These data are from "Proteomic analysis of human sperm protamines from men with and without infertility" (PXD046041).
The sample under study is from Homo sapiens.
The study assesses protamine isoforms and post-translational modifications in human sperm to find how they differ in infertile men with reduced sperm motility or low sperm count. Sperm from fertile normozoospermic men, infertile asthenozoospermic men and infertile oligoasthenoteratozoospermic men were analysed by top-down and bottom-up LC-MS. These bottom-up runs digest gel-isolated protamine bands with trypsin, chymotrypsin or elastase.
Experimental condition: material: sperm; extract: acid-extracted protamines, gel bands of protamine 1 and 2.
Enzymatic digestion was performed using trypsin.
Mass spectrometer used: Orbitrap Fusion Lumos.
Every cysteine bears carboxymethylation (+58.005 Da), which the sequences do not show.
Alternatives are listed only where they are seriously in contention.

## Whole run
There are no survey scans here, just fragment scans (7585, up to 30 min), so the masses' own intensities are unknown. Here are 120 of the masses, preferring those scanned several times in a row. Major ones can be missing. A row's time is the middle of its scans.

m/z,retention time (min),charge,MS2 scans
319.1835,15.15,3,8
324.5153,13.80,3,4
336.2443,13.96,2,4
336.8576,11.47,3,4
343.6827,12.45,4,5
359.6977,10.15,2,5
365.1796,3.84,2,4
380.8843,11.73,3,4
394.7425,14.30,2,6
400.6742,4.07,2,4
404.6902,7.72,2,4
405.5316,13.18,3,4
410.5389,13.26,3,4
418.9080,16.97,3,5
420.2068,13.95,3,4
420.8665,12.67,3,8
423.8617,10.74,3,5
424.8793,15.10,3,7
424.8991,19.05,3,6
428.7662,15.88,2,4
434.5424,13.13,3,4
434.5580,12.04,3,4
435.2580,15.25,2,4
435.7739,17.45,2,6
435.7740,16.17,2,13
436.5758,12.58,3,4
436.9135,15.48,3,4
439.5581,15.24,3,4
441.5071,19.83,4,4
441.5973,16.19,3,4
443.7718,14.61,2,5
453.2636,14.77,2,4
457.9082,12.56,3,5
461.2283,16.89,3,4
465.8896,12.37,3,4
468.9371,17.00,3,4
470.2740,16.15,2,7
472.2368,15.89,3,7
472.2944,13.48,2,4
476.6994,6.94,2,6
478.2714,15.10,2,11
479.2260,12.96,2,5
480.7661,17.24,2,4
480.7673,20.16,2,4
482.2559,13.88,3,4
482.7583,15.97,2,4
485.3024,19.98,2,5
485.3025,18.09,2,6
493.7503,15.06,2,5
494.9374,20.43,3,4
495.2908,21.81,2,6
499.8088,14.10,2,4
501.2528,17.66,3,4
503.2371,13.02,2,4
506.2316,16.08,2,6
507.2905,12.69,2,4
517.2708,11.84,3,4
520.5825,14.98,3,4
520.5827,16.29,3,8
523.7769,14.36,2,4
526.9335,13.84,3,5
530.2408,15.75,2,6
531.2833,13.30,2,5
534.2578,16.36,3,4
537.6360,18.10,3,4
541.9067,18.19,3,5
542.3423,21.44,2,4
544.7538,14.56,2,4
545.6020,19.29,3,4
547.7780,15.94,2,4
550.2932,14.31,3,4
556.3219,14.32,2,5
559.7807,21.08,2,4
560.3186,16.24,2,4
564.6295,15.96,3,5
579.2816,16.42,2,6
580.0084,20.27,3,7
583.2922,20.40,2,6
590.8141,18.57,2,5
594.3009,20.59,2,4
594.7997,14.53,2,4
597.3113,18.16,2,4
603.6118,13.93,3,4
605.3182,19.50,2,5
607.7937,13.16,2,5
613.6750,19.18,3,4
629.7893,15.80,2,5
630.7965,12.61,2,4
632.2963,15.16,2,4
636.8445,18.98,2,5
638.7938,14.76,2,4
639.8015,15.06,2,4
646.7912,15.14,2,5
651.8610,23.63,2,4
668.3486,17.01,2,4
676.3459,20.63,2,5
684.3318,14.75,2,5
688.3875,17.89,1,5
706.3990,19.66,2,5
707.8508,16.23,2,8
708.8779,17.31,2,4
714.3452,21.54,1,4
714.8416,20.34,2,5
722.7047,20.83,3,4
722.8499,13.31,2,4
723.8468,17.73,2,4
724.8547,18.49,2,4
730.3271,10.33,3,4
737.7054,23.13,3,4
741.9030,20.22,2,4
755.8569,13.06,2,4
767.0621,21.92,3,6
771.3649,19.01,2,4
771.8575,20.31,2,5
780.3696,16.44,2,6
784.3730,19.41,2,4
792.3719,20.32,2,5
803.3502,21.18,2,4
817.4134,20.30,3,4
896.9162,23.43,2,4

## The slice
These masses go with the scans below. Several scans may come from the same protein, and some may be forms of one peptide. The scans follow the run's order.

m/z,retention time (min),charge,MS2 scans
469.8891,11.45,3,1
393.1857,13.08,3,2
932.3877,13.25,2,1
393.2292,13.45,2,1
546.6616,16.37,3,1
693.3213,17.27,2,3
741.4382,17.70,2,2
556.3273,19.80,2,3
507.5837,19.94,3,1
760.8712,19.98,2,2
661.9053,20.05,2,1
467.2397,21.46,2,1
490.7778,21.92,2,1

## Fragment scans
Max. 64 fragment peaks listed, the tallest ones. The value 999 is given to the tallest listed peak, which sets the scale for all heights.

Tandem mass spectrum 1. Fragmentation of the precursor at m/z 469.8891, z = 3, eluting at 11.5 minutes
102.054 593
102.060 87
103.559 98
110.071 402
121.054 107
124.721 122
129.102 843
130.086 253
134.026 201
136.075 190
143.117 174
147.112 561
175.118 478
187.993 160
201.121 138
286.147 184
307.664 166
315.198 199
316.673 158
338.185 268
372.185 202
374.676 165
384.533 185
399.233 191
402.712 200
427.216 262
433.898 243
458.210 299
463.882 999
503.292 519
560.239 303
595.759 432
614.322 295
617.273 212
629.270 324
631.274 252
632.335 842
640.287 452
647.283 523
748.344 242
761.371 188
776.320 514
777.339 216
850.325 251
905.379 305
Interpretation: ERICSEEERAK (prob. 0.99)
Protein: MICOS complex subunit MIC19 (CHCHD3, Q9NX63)
Interpreted peaks:
| m/z | ion |
|---|---|
| 147.112 | y1 +K |
| 503.292 | y4 +ERA |
| 632.335 | y5 +E |
| 316.673 | y5++ |
| 761.371 | y6 +E |
| 286.147 | b2 +ER |
| 399.233 | b3 +I |
| 560.239 | b4 +C |
| 647.283 | b5 +S |
| 776.320 | b6 +E |
| 905.379 | b7 +E |
| 595.759 | b9++ +ER |
| 631.274 | b10++ +A |
| 129.102 | y1-H2O |
| 130.086 | y1-NH3 |
| 201.121 | y2-NH3 |
| 614.322 | y5-H2O |
| 307.664 | y5-H2O++ |
| 372.185 | y6-H2O++ |
| 629.270 | b5-H2O |
| 102.054 | a1 |
| 463.882 | parent-H2O+++ |

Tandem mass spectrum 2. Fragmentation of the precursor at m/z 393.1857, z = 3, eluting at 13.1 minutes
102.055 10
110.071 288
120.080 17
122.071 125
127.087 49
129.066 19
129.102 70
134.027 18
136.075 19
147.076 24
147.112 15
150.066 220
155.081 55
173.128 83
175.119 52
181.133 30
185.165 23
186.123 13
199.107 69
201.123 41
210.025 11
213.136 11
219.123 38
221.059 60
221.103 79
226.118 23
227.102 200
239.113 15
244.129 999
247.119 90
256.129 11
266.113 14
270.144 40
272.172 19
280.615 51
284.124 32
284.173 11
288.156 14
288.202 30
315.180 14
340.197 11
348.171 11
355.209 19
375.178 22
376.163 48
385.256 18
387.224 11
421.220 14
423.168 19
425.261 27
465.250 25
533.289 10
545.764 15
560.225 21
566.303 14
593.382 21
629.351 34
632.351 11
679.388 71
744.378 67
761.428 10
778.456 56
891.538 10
Interpretation: SCGKDGFHIR (prob. 0.99)
Protein: Large ribosomal subunit protein uL16 (RPL10, P27635)
Interpreted peaks:
| m/z | ion |
|---|---|
| 175.119 | y1 +R |
| 288.202 | y2 +I |
| 425.261 | y3 +H |
| 213.136 | y3++ |
| 629.351 | y5 +GF |
| 315.180 | y5++ |
| 744.378 | y6 +D |
| 465.250 | y8++ +GK |
| 221.059 | a2 |
| 110.071 | Imm-H |
| 120.080 | Imm-F |

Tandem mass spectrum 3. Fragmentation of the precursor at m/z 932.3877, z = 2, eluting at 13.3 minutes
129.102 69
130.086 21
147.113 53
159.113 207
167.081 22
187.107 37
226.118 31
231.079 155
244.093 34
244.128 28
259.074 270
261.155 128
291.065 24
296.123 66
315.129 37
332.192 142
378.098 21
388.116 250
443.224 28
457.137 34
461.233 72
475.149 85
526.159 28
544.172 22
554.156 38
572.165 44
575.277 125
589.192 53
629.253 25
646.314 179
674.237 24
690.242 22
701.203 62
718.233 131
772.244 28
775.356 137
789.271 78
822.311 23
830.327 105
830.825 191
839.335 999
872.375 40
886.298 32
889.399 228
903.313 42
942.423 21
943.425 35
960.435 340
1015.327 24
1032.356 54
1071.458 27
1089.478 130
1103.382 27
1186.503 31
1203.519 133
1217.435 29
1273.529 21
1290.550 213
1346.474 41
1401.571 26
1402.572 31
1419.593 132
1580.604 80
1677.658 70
Interpretation: SVPCESNEANEANEANK (prob. 0.99)
Protein: Sperm protein associated with the nucleus on the X chromosome B1 (SPANXB1, Q9NS25)
Interpreted peaks:
| m/z | ion |
|---|---|
| 147.113 | y1 +K |
| 261.155 | y2 +N |
| 332.192 | y3 +A |
| 461.233 | y4 +E |
| 575.277 | y5 +N |
| 646.314 | y6 +A |
| 775.356 | y7 +E |
| 889.399 | y8 +N |
| 960.435 | y9 +A |
| 1089.478 | y10 +E |
| 1203.519 | y11 +N |
| 1290.550 | y12 +S |
| 1419.593 | y13 +E |
| 1580.604 | y14 +C |
| 1677.658 | y15 +P |
| 839.335 | y15++ |
| 187.107 | b2 +SV |
| 129.102 | y1-H2O |
| 130.086 | y1-NH3 |
| 244.128 | y2-NH3 |
| 443.224 | y4-H2O |
| 872.375 | y8-NH3 |
| 942.423 | y9-H2O |
| 1071.458 | y10-H2O |
| 1186.503 | y11-NH3 |
| 1273.529 | y12-NH3 |
| 1401.571 | y13-H2O |
| 1402.572 | y13-NH3 |
| 830.327 | y15-H2O++ |
| 830.825 | y15-NH3++ |
| 159.113 | a2 |
| 231.079 | int PC-CO |
| 244.093 | int NE |
| 259.074 | int PC |
| 291.065 | int CE |
| 315.129 | int NEA |
| 378.098 | int CES |
| 388.116 | int PCE |
| 475.149 | int PCES |
| 589.192 | int PCESN |
| 718.233 | int PCESNE |

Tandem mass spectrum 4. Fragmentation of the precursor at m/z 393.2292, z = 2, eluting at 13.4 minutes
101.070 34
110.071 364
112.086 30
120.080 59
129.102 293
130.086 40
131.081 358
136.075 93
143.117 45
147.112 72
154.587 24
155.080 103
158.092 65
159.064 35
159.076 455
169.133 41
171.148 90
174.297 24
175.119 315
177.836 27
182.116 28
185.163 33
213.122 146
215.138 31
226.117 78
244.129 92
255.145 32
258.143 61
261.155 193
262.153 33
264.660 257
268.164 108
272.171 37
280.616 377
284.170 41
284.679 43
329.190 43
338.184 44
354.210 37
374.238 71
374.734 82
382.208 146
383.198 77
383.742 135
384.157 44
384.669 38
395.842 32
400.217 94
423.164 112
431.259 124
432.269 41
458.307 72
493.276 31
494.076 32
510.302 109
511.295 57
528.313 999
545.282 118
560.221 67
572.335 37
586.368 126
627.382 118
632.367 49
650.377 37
Interpretation: SAVPGLNK (prob. 0.99)
Protein: Ciliary microtubule inner protein 1 (CIMIP1, Q9H1P6)
Interpreted peaks:
| m/z | ion |
|---|---|
| 147.112 | y1 +K |
| 261.155 | y2 +N |
| 374.238 | y3 +L |
| 431.259 | y4 +G |
| 528.313 | y5 +P |
| 264.660 | y5++ |
| 627.382 | y6 +V |
| 159.076 | b2 +SA |
| 258.143 | b3 +V |
| 129.102 | y1-H2O |
| 130.086 | y1-NH3 |
| 244.129 | y2-NH3 |
| 131.081 | a2 |
| 155.080 | int PG |
| 268.164 | int AVP |
| 382.208 | int PGLN |

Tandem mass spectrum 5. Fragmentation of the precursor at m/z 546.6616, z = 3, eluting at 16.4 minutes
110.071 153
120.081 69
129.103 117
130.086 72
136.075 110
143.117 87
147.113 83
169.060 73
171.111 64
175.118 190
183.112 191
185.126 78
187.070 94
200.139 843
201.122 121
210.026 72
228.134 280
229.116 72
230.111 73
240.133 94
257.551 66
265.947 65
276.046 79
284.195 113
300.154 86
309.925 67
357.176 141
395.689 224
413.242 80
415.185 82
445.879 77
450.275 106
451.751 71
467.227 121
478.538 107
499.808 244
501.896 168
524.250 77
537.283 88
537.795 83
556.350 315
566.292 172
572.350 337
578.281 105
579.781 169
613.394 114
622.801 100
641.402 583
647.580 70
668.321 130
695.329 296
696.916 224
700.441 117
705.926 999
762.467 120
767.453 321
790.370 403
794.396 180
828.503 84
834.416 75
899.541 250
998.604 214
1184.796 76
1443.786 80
Interpretation: NLEGIIVAQKPATKR (prob. 0.99)
Protein: Transmembrane and coiled-coil domain-containing protein 2 (TMCO2, Q7Z6W1)
Interpreted peaks:
| m/z | ion |
|---|---|
| 175.118 | y1 +R |
| 572.350 | y5 |
| 700.441 | y6 +K |
| 828.503 | y7 +Q |
| 899.541 | y8 +A |
| 450.275 | y8++ |
| 998.604 | y9 +V |
| 499.808 | y9++ |
| 556.350 | y10++ +I |
| 641.402 | y12++ +GI |
| 705.926 | y13++ +E |
| 762.467 | y14++ +L |
| 228.134 | b2 +NL |
| 357.176 | b3 +E |
| 696.916 | y13-H2O++ |
| 200.139 | a2 |
| 143.117 | int GI-CO |
| 169.060 | int EG-H2O |
| 171.111 | int GI |
| 187.070 | int EG |
| 284.195 | int GII |
| 300.154 | int LEG |
| 413.242 | int LEGI |

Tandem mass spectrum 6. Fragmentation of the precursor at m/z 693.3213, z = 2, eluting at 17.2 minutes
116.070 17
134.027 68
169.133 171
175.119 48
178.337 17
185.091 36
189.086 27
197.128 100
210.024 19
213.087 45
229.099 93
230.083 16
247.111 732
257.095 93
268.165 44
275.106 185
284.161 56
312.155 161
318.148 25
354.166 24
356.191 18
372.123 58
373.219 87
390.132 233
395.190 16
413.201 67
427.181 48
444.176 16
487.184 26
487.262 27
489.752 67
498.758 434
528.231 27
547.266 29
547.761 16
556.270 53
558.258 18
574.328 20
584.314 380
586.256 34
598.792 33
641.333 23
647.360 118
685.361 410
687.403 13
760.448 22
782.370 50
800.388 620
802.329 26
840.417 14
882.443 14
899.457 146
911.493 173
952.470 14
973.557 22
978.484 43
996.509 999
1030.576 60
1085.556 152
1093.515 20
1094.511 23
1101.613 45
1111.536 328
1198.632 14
Interpretation: CLDPVDTPNPTR (prob. 0.99)
Protein: Antileukoproteinase (SLPI, P03973)
Interpreted peaks:
| m/z | ion |
|---|---|
| 175.119 | y1 +R |
| 373.219 | y3 +PT |
| 487.262 | y4 +N |
| 584.314 | y5 +P |
| 685.361 | y6 +T |
| 800.388 | y7 +D |
| 899.457 | y8 +V |
| 996.509 | y9 +P |
| 498.758 | y9++ |
| 1111.536 | y10 +D |
| 556.270 | y10++ |
| 275.106 | b2 +CL |
| 390.132 | b3 +D |
| 487.184 | b4 +P |
| 586.256 | b5 +V |
| 802.329 | b7 +DT |
| 356.191 | y3-NH3 |
| 782.370 | y7-H2O |
| 489.752 | y9-H2O++ |
| 1093.515 | y10-H2O |
| 1094.511 | y10-NH3 |
| 547.266 | y10-H2O++ |
| 547.761 | y10-NH3++ |
| 257.095 | b2-H2O |
| 372.123 | b3-H2O |
| 134.027 | a1 |
| 247.111 | a2 |
| 558.258 | a5 |
| 169.133 | int PV-CO |
| 185.091 | int DP-CO |
| 197.128 | int PV |
| 213.087 | int DP |
| 312.155 | int DPV |
| 413.201 | int PVDT |
| 427.181 | int DPVD |

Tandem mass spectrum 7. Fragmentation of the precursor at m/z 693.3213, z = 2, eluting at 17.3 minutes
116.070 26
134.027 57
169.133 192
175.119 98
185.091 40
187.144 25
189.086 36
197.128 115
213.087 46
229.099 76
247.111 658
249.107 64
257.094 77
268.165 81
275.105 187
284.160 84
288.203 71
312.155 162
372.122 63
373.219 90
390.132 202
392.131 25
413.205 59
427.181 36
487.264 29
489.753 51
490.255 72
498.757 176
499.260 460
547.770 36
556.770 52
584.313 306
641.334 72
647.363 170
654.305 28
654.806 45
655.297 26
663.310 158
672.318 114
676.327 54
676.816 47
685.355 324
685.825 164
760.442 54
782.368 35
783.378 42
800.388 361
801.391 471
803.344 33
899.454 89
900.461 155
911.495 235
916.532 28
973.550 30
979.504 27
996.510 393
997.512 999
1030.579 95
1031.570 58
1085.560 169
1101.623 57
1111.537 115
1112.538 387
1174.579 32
The same precursor as scan 6 and at about the same time. Shared peaks include scan 6's y4, y5, y6, y7, y8, y9, y9++ and y10.
Interpretation: CLDPVDTPNPTR (prob. 0.99)
Protein: Antileukoproteinase (SLPI, P03973)
Interpreted peaks:
| m/z | ion |
|---|---|
| 175.119 | y1 +R |
| 373.219 | y3 +PT |
| 487.264 | y4 +N |
| 584.313 | y5 +P |
| 685.355 | y6 +T |
| 800.388 | y7 +D |
| 899.454 | y8 +V |
| 996.510 | y9 +P |
| 498.757 | y9++ |
| 1111.537 | y10 +D |
| 275.105 | b2 +CL |
| 390.132 | b3 +D |
| 782.368 | y7-H2O |
| 489.753 | y9-H2O++ |
| 257.094 | b2-H2O |
| 372.122 | b3-H2O |
| 134.027 | a1 |
| 247.111 | a2 |
| 312.155 | int DPV |
| 413.205 | int PVDT |
| 427.181 | int DPVD |

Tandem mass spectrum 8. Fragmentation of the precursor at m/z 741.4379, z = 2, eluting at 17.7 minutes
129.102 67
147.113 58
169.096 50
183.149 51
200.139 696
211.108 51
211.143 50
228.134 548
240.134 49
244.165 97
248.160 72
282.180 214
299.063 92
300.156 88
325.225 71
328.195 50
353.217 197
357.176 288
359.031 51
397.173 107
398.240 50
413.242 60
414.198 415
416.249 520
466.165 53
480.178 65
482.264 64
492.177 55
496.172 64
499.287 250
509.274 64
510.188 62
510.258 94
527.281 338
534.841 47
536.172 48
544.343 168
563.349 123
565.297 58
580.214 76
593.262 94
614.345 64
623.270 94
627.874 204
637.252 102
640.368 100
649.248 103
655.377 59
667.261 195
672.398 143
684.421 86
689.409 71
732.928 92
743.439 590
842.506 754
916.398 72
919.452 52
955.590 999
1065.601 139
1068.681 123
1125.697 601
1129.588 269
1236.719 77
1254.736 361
Against scan 5, this peptide measures about 156.10 Da lighter. Shared peaks include scan 5's b2 and b3. Moved by the same mass: that scan's y5 to 416.249 (y4 here), y6 to 544.343 (y5 here), y7 to 672.398 (y6 here), y8 to 743.439 (y7 here), y9 to 842.506 (y8 here).
Interpretation: NLEGIIVAQKPATK (prob. 0.99)
Protein: Transmembrane and coiled-coil domain-containing protein 2 (TMCO2, Q7Z6W1)
Interpreted peaks:
| m/z | ion |
|---|---|
| 147.113 | y1 +K |
| 248.160 | y2 +T |
| 416.249 | y4 +PA |
| 544.343 | y5 +K |
| 672.398 | y6 +Q |
| 743.439 | y7 +A |
| 842.506 | y8 +V |
| 955.590 | y9 +I |
| 1068.681 | y10 +I |
| 534.841 | y10++ |
| 1125.697 | y11 +G |
| 563.349 | y11++ |
| 1254.736 | y12 +E |
| 627.874 | y12++ |
| 684.421 | y13++ +L |
| 228.134 | b2 +NL |
| 357.176 | b3 +E |
| 414.198 | b4 +G |
| 527.281 | b5 +I |
| 640.368 | b6 +I |
| 129.102 | y1-H2O |
| 398.240 | y4-H2O |
| 655.377 | y6-NH3 |
| 413.242 | y8-NH3++ |
| 1236.719 | y12-H2O |
| 211.108 | b2-NH3 |
| 397.173 | b4-NH3 |
| 509.274 | b5-H2O |
| 510.258 | b5-NH3 |
| 200.139 | a2 |
| 499.287 | a5 |
| 732.928 | parent-NH3++ |
| 169.096 | int PA |
| 300.156 | int LEG |
| 328.195 | int AQK |

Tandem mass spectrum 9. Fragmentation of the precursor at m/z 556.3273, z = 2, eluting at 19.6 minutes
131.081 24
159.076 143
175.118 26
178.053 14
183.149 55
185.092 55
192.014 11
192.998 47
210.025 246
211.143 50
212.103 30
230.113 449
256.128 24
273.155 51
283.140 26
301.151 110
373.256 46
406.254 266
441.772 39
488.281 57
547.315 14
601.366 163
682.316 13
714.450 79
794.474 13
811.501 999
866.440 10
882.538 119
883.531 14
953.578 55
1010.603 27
Interpretation: TGAAPIIDVVR (prob. 0.99)
Protein: Large ribosomal subunit protein uL15 (RPL27A, P46776)
Interpreted peaks:
| m/z | ion |
|---|---|
| 175.118 | y1 +R |
| 373.256 | y3 +VV |
| 488.281 | y4 +D |
| 601.366 | y5 +I |
| 714.450 | y6 +I |
| 811.501 | y7 +P |
| 406.254 | y7++ |
| 882.538 | y8 +A |
| 441.772 | y8++ |
| 953.578 | y9 +A |
| 1010.603 | y10 +G |
| 159.076 | b2 +TG |
| 230.113 | b3 +A |
| 301.151 | b4 +A |
| 794.474 | y7-NH3 |
| 212.103 | b3-H2O |
| 283.140 | b4-H2O |
| 131.081 | a2 |
| 273.155 | a4 |
| 183.149 | int PI-CO |
| 211.143 | int PI |

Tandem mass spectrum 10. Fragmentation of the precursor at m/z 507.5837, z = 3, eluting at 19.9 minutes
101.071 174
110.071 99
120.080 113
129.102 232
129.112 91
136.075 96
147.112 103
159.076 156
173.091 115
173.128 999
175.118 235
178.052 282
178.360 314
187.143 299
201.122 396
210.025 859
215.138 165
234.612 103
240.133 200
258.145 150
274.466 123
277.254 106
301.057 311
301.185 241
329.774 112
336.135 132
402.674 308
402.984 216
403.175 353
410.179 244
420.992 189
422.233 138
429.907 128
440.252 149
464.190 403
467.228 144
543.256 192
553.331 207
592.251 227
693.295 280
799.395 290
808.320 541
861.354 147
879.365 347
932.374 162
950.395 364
Interpretation: TVASVLAADTQQCR (prob. 0.99)
Protein: Fibrous sheath-interacting protein 2 (FSIP2, Q5CZC0)
Interpreted peaks:
| m/z | ion |
|---|---|
| 175.118 | y1 +R |
| 336.135 | y2 +C |
| 464.190 | y3 +Q |
| 592.251 | y4 +Q |
| 693.295 | y5 +T |
| 808.320 | y6 +D |
| 879.365 | y7 +A |
| 950.395 | y8 +A |
| 201.122 | b2 +TV |
| 861.354 | y7-H2O |
| 440.252 | b5-H2O |
| 553.331 | b6-H2O |
| 173.128 | a2 |
| 159.076 | int AS |
| 240.133 | int VAS-H2O |
| 258.145 | int VAS |
| 101.071 | Imm-Q |
| 129.112 | Imm-R |

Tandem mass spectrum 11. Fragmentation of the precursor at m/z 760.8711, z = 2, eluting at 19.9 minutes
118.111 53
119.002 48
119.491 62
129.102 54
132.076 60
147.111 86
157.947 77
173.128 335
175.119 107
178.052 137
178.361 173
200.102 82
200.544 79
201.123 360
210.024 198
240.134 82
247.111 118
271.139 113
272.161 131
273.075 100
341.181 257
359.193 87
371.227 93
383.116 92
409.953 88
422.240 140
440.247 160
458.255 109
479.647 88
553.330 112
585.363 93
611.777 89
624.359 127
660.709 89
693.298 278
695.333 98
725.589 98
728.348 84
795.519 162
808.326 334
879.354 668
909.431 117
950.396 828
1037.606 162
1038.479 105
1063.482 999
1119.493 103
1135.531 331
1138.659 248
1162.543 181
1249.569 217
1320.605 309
The same neutral mass as scan 10, in a different charge state and at about the same time. Shared peaks include scan 10's b2, y1, y5, y6, y7 and y8.
Interpretation: TVASVLAADTQQCR (prob. 0.99)
Protein: Fibrous sheath-interacting protein 2 (FSIP2, Q5CZC0)
Interpreted peaks:
| m/z | ion |
|---|---|
| 175.119 | y1 +R |
| 693.298 | y5 |
| 808.326 | y6 +D |
| 879.354 | y7 +A |
| 950.396 | y8 +A |
| 1063.482 | y9 +L |
| 1162.543 | y10 +V |
| 1249.569 | y11 +S |
| 1320.605 | y12 +A |
| 201.123 | b2 +TV |
| 272.161 | b3 +A |
| 359.193 | b4 +S |
| 458.255 | b5 +V |
| 341.181 | b4-H2O |
| 440.247 | b5-H2O |
| 553.330 | b6-H2O |
| 173.128 | a2 |
| 371.227 | int ASVL |

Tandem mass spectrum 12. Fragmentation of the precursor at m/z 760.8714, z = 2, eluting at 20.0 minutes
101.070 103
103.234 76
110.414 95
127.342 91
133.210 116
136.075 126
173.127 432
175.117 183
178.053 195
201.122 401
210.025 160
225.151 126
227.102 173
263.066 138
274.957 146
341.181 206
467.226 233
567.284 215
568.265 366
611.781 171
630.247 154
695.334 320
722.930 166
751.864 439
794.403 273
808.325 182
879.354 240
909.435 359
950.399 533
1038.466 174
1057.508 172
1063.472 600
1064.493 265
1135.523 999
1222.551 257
The same precursor as scan 11 and at about the same time. The peaks in common include scan 11's b2, y1, y6, y7, y8 and y9.
Interpretation: TVASVLAADTQQCR (prob. 0.90)
Protein: Fibrous sheath-interacting protein 2 (FSIP2, Q5CZC0)
Interpreted peaks:
| m/z | ion |
|---|---|
| 175.117 | y1 +R |
| 808.325 | y6 |
| 879.354 | y7 +A |
| 950.399 | y8 +A |
| 1063.472 | y9 +L |
| 201.122 | b2 +TV |
| 341.181 | b4-H2O |
| 173.127 | a2 |
| 751.864 | parent-H2O++ |
| 101.070 | Imm-Q |

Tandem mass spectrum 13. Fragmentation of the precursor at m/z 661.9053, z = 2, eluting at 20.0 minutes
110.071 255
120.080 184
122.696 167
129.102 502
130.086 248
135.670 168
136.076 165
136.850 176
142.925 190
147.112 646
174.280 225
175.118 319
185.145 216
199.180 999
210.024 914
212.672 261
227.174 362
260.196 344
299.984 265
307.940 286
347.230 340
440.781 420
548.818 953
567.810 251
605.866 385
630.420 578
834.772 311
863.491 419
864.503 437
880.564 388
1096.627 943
Interpretation: IISEHLAVISIK (prob. 0.99)
Protein: Fibrous sheath-interacting protein 2 (FSIP2, Q5CZC0)
Interpreted peaks:
| m/z | ion |
|---|---|
| 147.112 | y1 +K |
| 260.196 | y2 +I |
| 347.230 | y3 +S |
| 630.420 | y6 +AVI |
| 880.564 | y8 +HL |
| 440.781 | y8++ |
| 1096.627 | y10 +SE |
| 548.818 | y10++ |
| 227.174 | b2 +II |
| 863.491 | b8 |
| 129.102 | y1-H2O |
| 130.086 | y1-NH3 |
| 199.180 | a2 |
| 110.071 | Imm-H |

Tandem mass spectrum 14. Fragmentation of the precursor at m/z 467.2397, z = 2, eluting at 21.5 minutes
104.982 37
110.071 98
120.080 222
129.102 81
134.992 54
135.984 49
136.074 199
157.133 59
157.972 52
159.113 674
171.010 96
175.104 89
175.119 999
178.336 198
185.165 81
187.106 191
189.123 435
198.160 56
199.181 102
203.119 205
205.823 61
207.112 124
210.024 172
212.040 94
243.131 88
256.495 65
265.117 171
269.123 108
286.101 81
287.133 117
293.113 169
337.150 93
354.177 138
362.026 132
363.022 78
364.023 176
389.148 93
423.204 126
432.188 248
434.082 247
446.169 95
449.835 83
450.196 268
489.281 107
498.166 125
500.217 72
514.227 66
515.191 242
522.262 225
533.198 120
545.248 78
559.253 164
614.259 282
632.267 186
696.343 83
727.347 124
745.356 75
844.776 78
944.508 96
Interpretation: SVGGACVLVA (prob. 0.90)
Protein: Large ribosomal subunit protein uL15 (RPL27A, P46776)
Interpreted peaks:
| m/z | ion |
|---|---|
| 189.123 | y2 +VA |
| 187.106 | b2 +SV |
| 533.198 | b6 |
| 632.267 | b7 +V |
| 745.356 | b8 +L |
| 354.177 | b5-H2O |
| 515.191 | b6-H2O |
| 614.259 | b7-H2O |
| 727.347 | b8-H2O |
| 159.113 | a2 |
| 389.148 | int GACV |

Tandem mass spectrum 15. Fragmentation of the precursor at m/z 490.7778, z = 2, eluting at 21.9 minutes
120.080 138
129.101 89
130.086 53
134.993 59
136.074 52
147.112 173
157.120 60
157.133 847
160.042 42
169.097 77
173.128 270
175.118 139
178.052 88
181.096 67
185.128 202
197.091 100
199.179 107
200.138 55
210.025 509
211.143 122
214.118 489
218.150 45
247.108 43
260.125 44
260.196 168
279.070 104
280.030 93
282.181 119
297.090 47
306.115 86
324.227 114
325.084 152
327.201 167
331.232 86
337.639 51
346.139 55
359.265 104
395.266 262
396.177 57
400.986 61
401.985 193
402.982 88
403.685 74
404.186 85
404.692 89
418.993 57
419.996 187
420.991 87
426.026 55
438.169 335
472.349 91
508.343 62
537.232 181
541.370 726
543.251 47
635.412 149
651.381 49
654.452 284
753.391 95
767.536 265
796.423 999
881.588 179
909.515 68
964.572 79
Interpretation: ALCYLVLK (prob. 0.99)
Protein: Mitochondrial import receptor subunit TOM34 (TOMM34, Q15785)
Interpreted peaks:
| m/z | ion |
|---|---|
| 147.112 | y1 +K |
| 260.196 | y2 +L |
| 359.265 | y3 +V |
| 472.349 | y4 +L |
| 635.412 | y5 +Y |
| 796.423 | y6 +C |
| 909.515 | y7 +L |
| 185.128 | b2 +AL |
| 346.139 | b3 +C |
| 129.101 | y1-H2O |
| 130.086 | y1-NH3 |
| 157.133 | a2 |
| 438.169 | int LCY |
| 136.074 | Imm-Y |

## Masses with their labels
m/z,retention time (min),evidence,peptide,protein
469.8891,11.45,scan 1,ERICSEEERAK,CHCHD3
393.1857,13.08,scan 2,SCGKDGFHIR,RPL10
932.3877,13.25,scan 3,SVPCESNEANEANEANK,SPANXB1
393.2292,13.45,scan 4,SAVPGLNK,CIMIP1
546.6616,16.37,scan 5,NLEGIIVAQKPATKR,TMCO2
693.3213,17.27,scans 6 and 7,CLDPVDTPNPTR,SLPI
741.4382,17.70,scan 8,NLEGIIVAQKPATK,TMCO2
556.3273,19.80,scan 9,TGAAPIIDVVR,RPL27A
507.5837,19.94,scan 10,TVASVLAADTQQCR,FSIP2
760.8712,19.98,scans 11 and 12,TVASVLAADTQQCR,FSIP2
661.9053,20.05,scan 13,IISEHLAVISIK,FSIP2
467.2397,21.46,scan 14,SVGGACVLVA,RPL27A
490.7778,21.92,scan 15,ALCYLVLK,TOMM34

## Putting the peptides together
- Scans 5 and 8: 2 peptides of Transmembrane and coiled-coil domain-containing protein 2 (TMCO2, Q7Z6W1). These scans cover residues 142-156 of its 182 residues.
- Scans 9 and 14: 2 peptides of Large ribosomal subunit protein uL15 (RPL27A, P46776). These scans cover residues 95-105 and 139-148 of its 148 residues.
- Scans 10, 11, 12 and 13: 2 peptides of Fibrous sheath-interacting protein 2 (FSIP2, Q5CZC0). These scans cover residues 19-32 and 6536-6547 of its 6907 residues.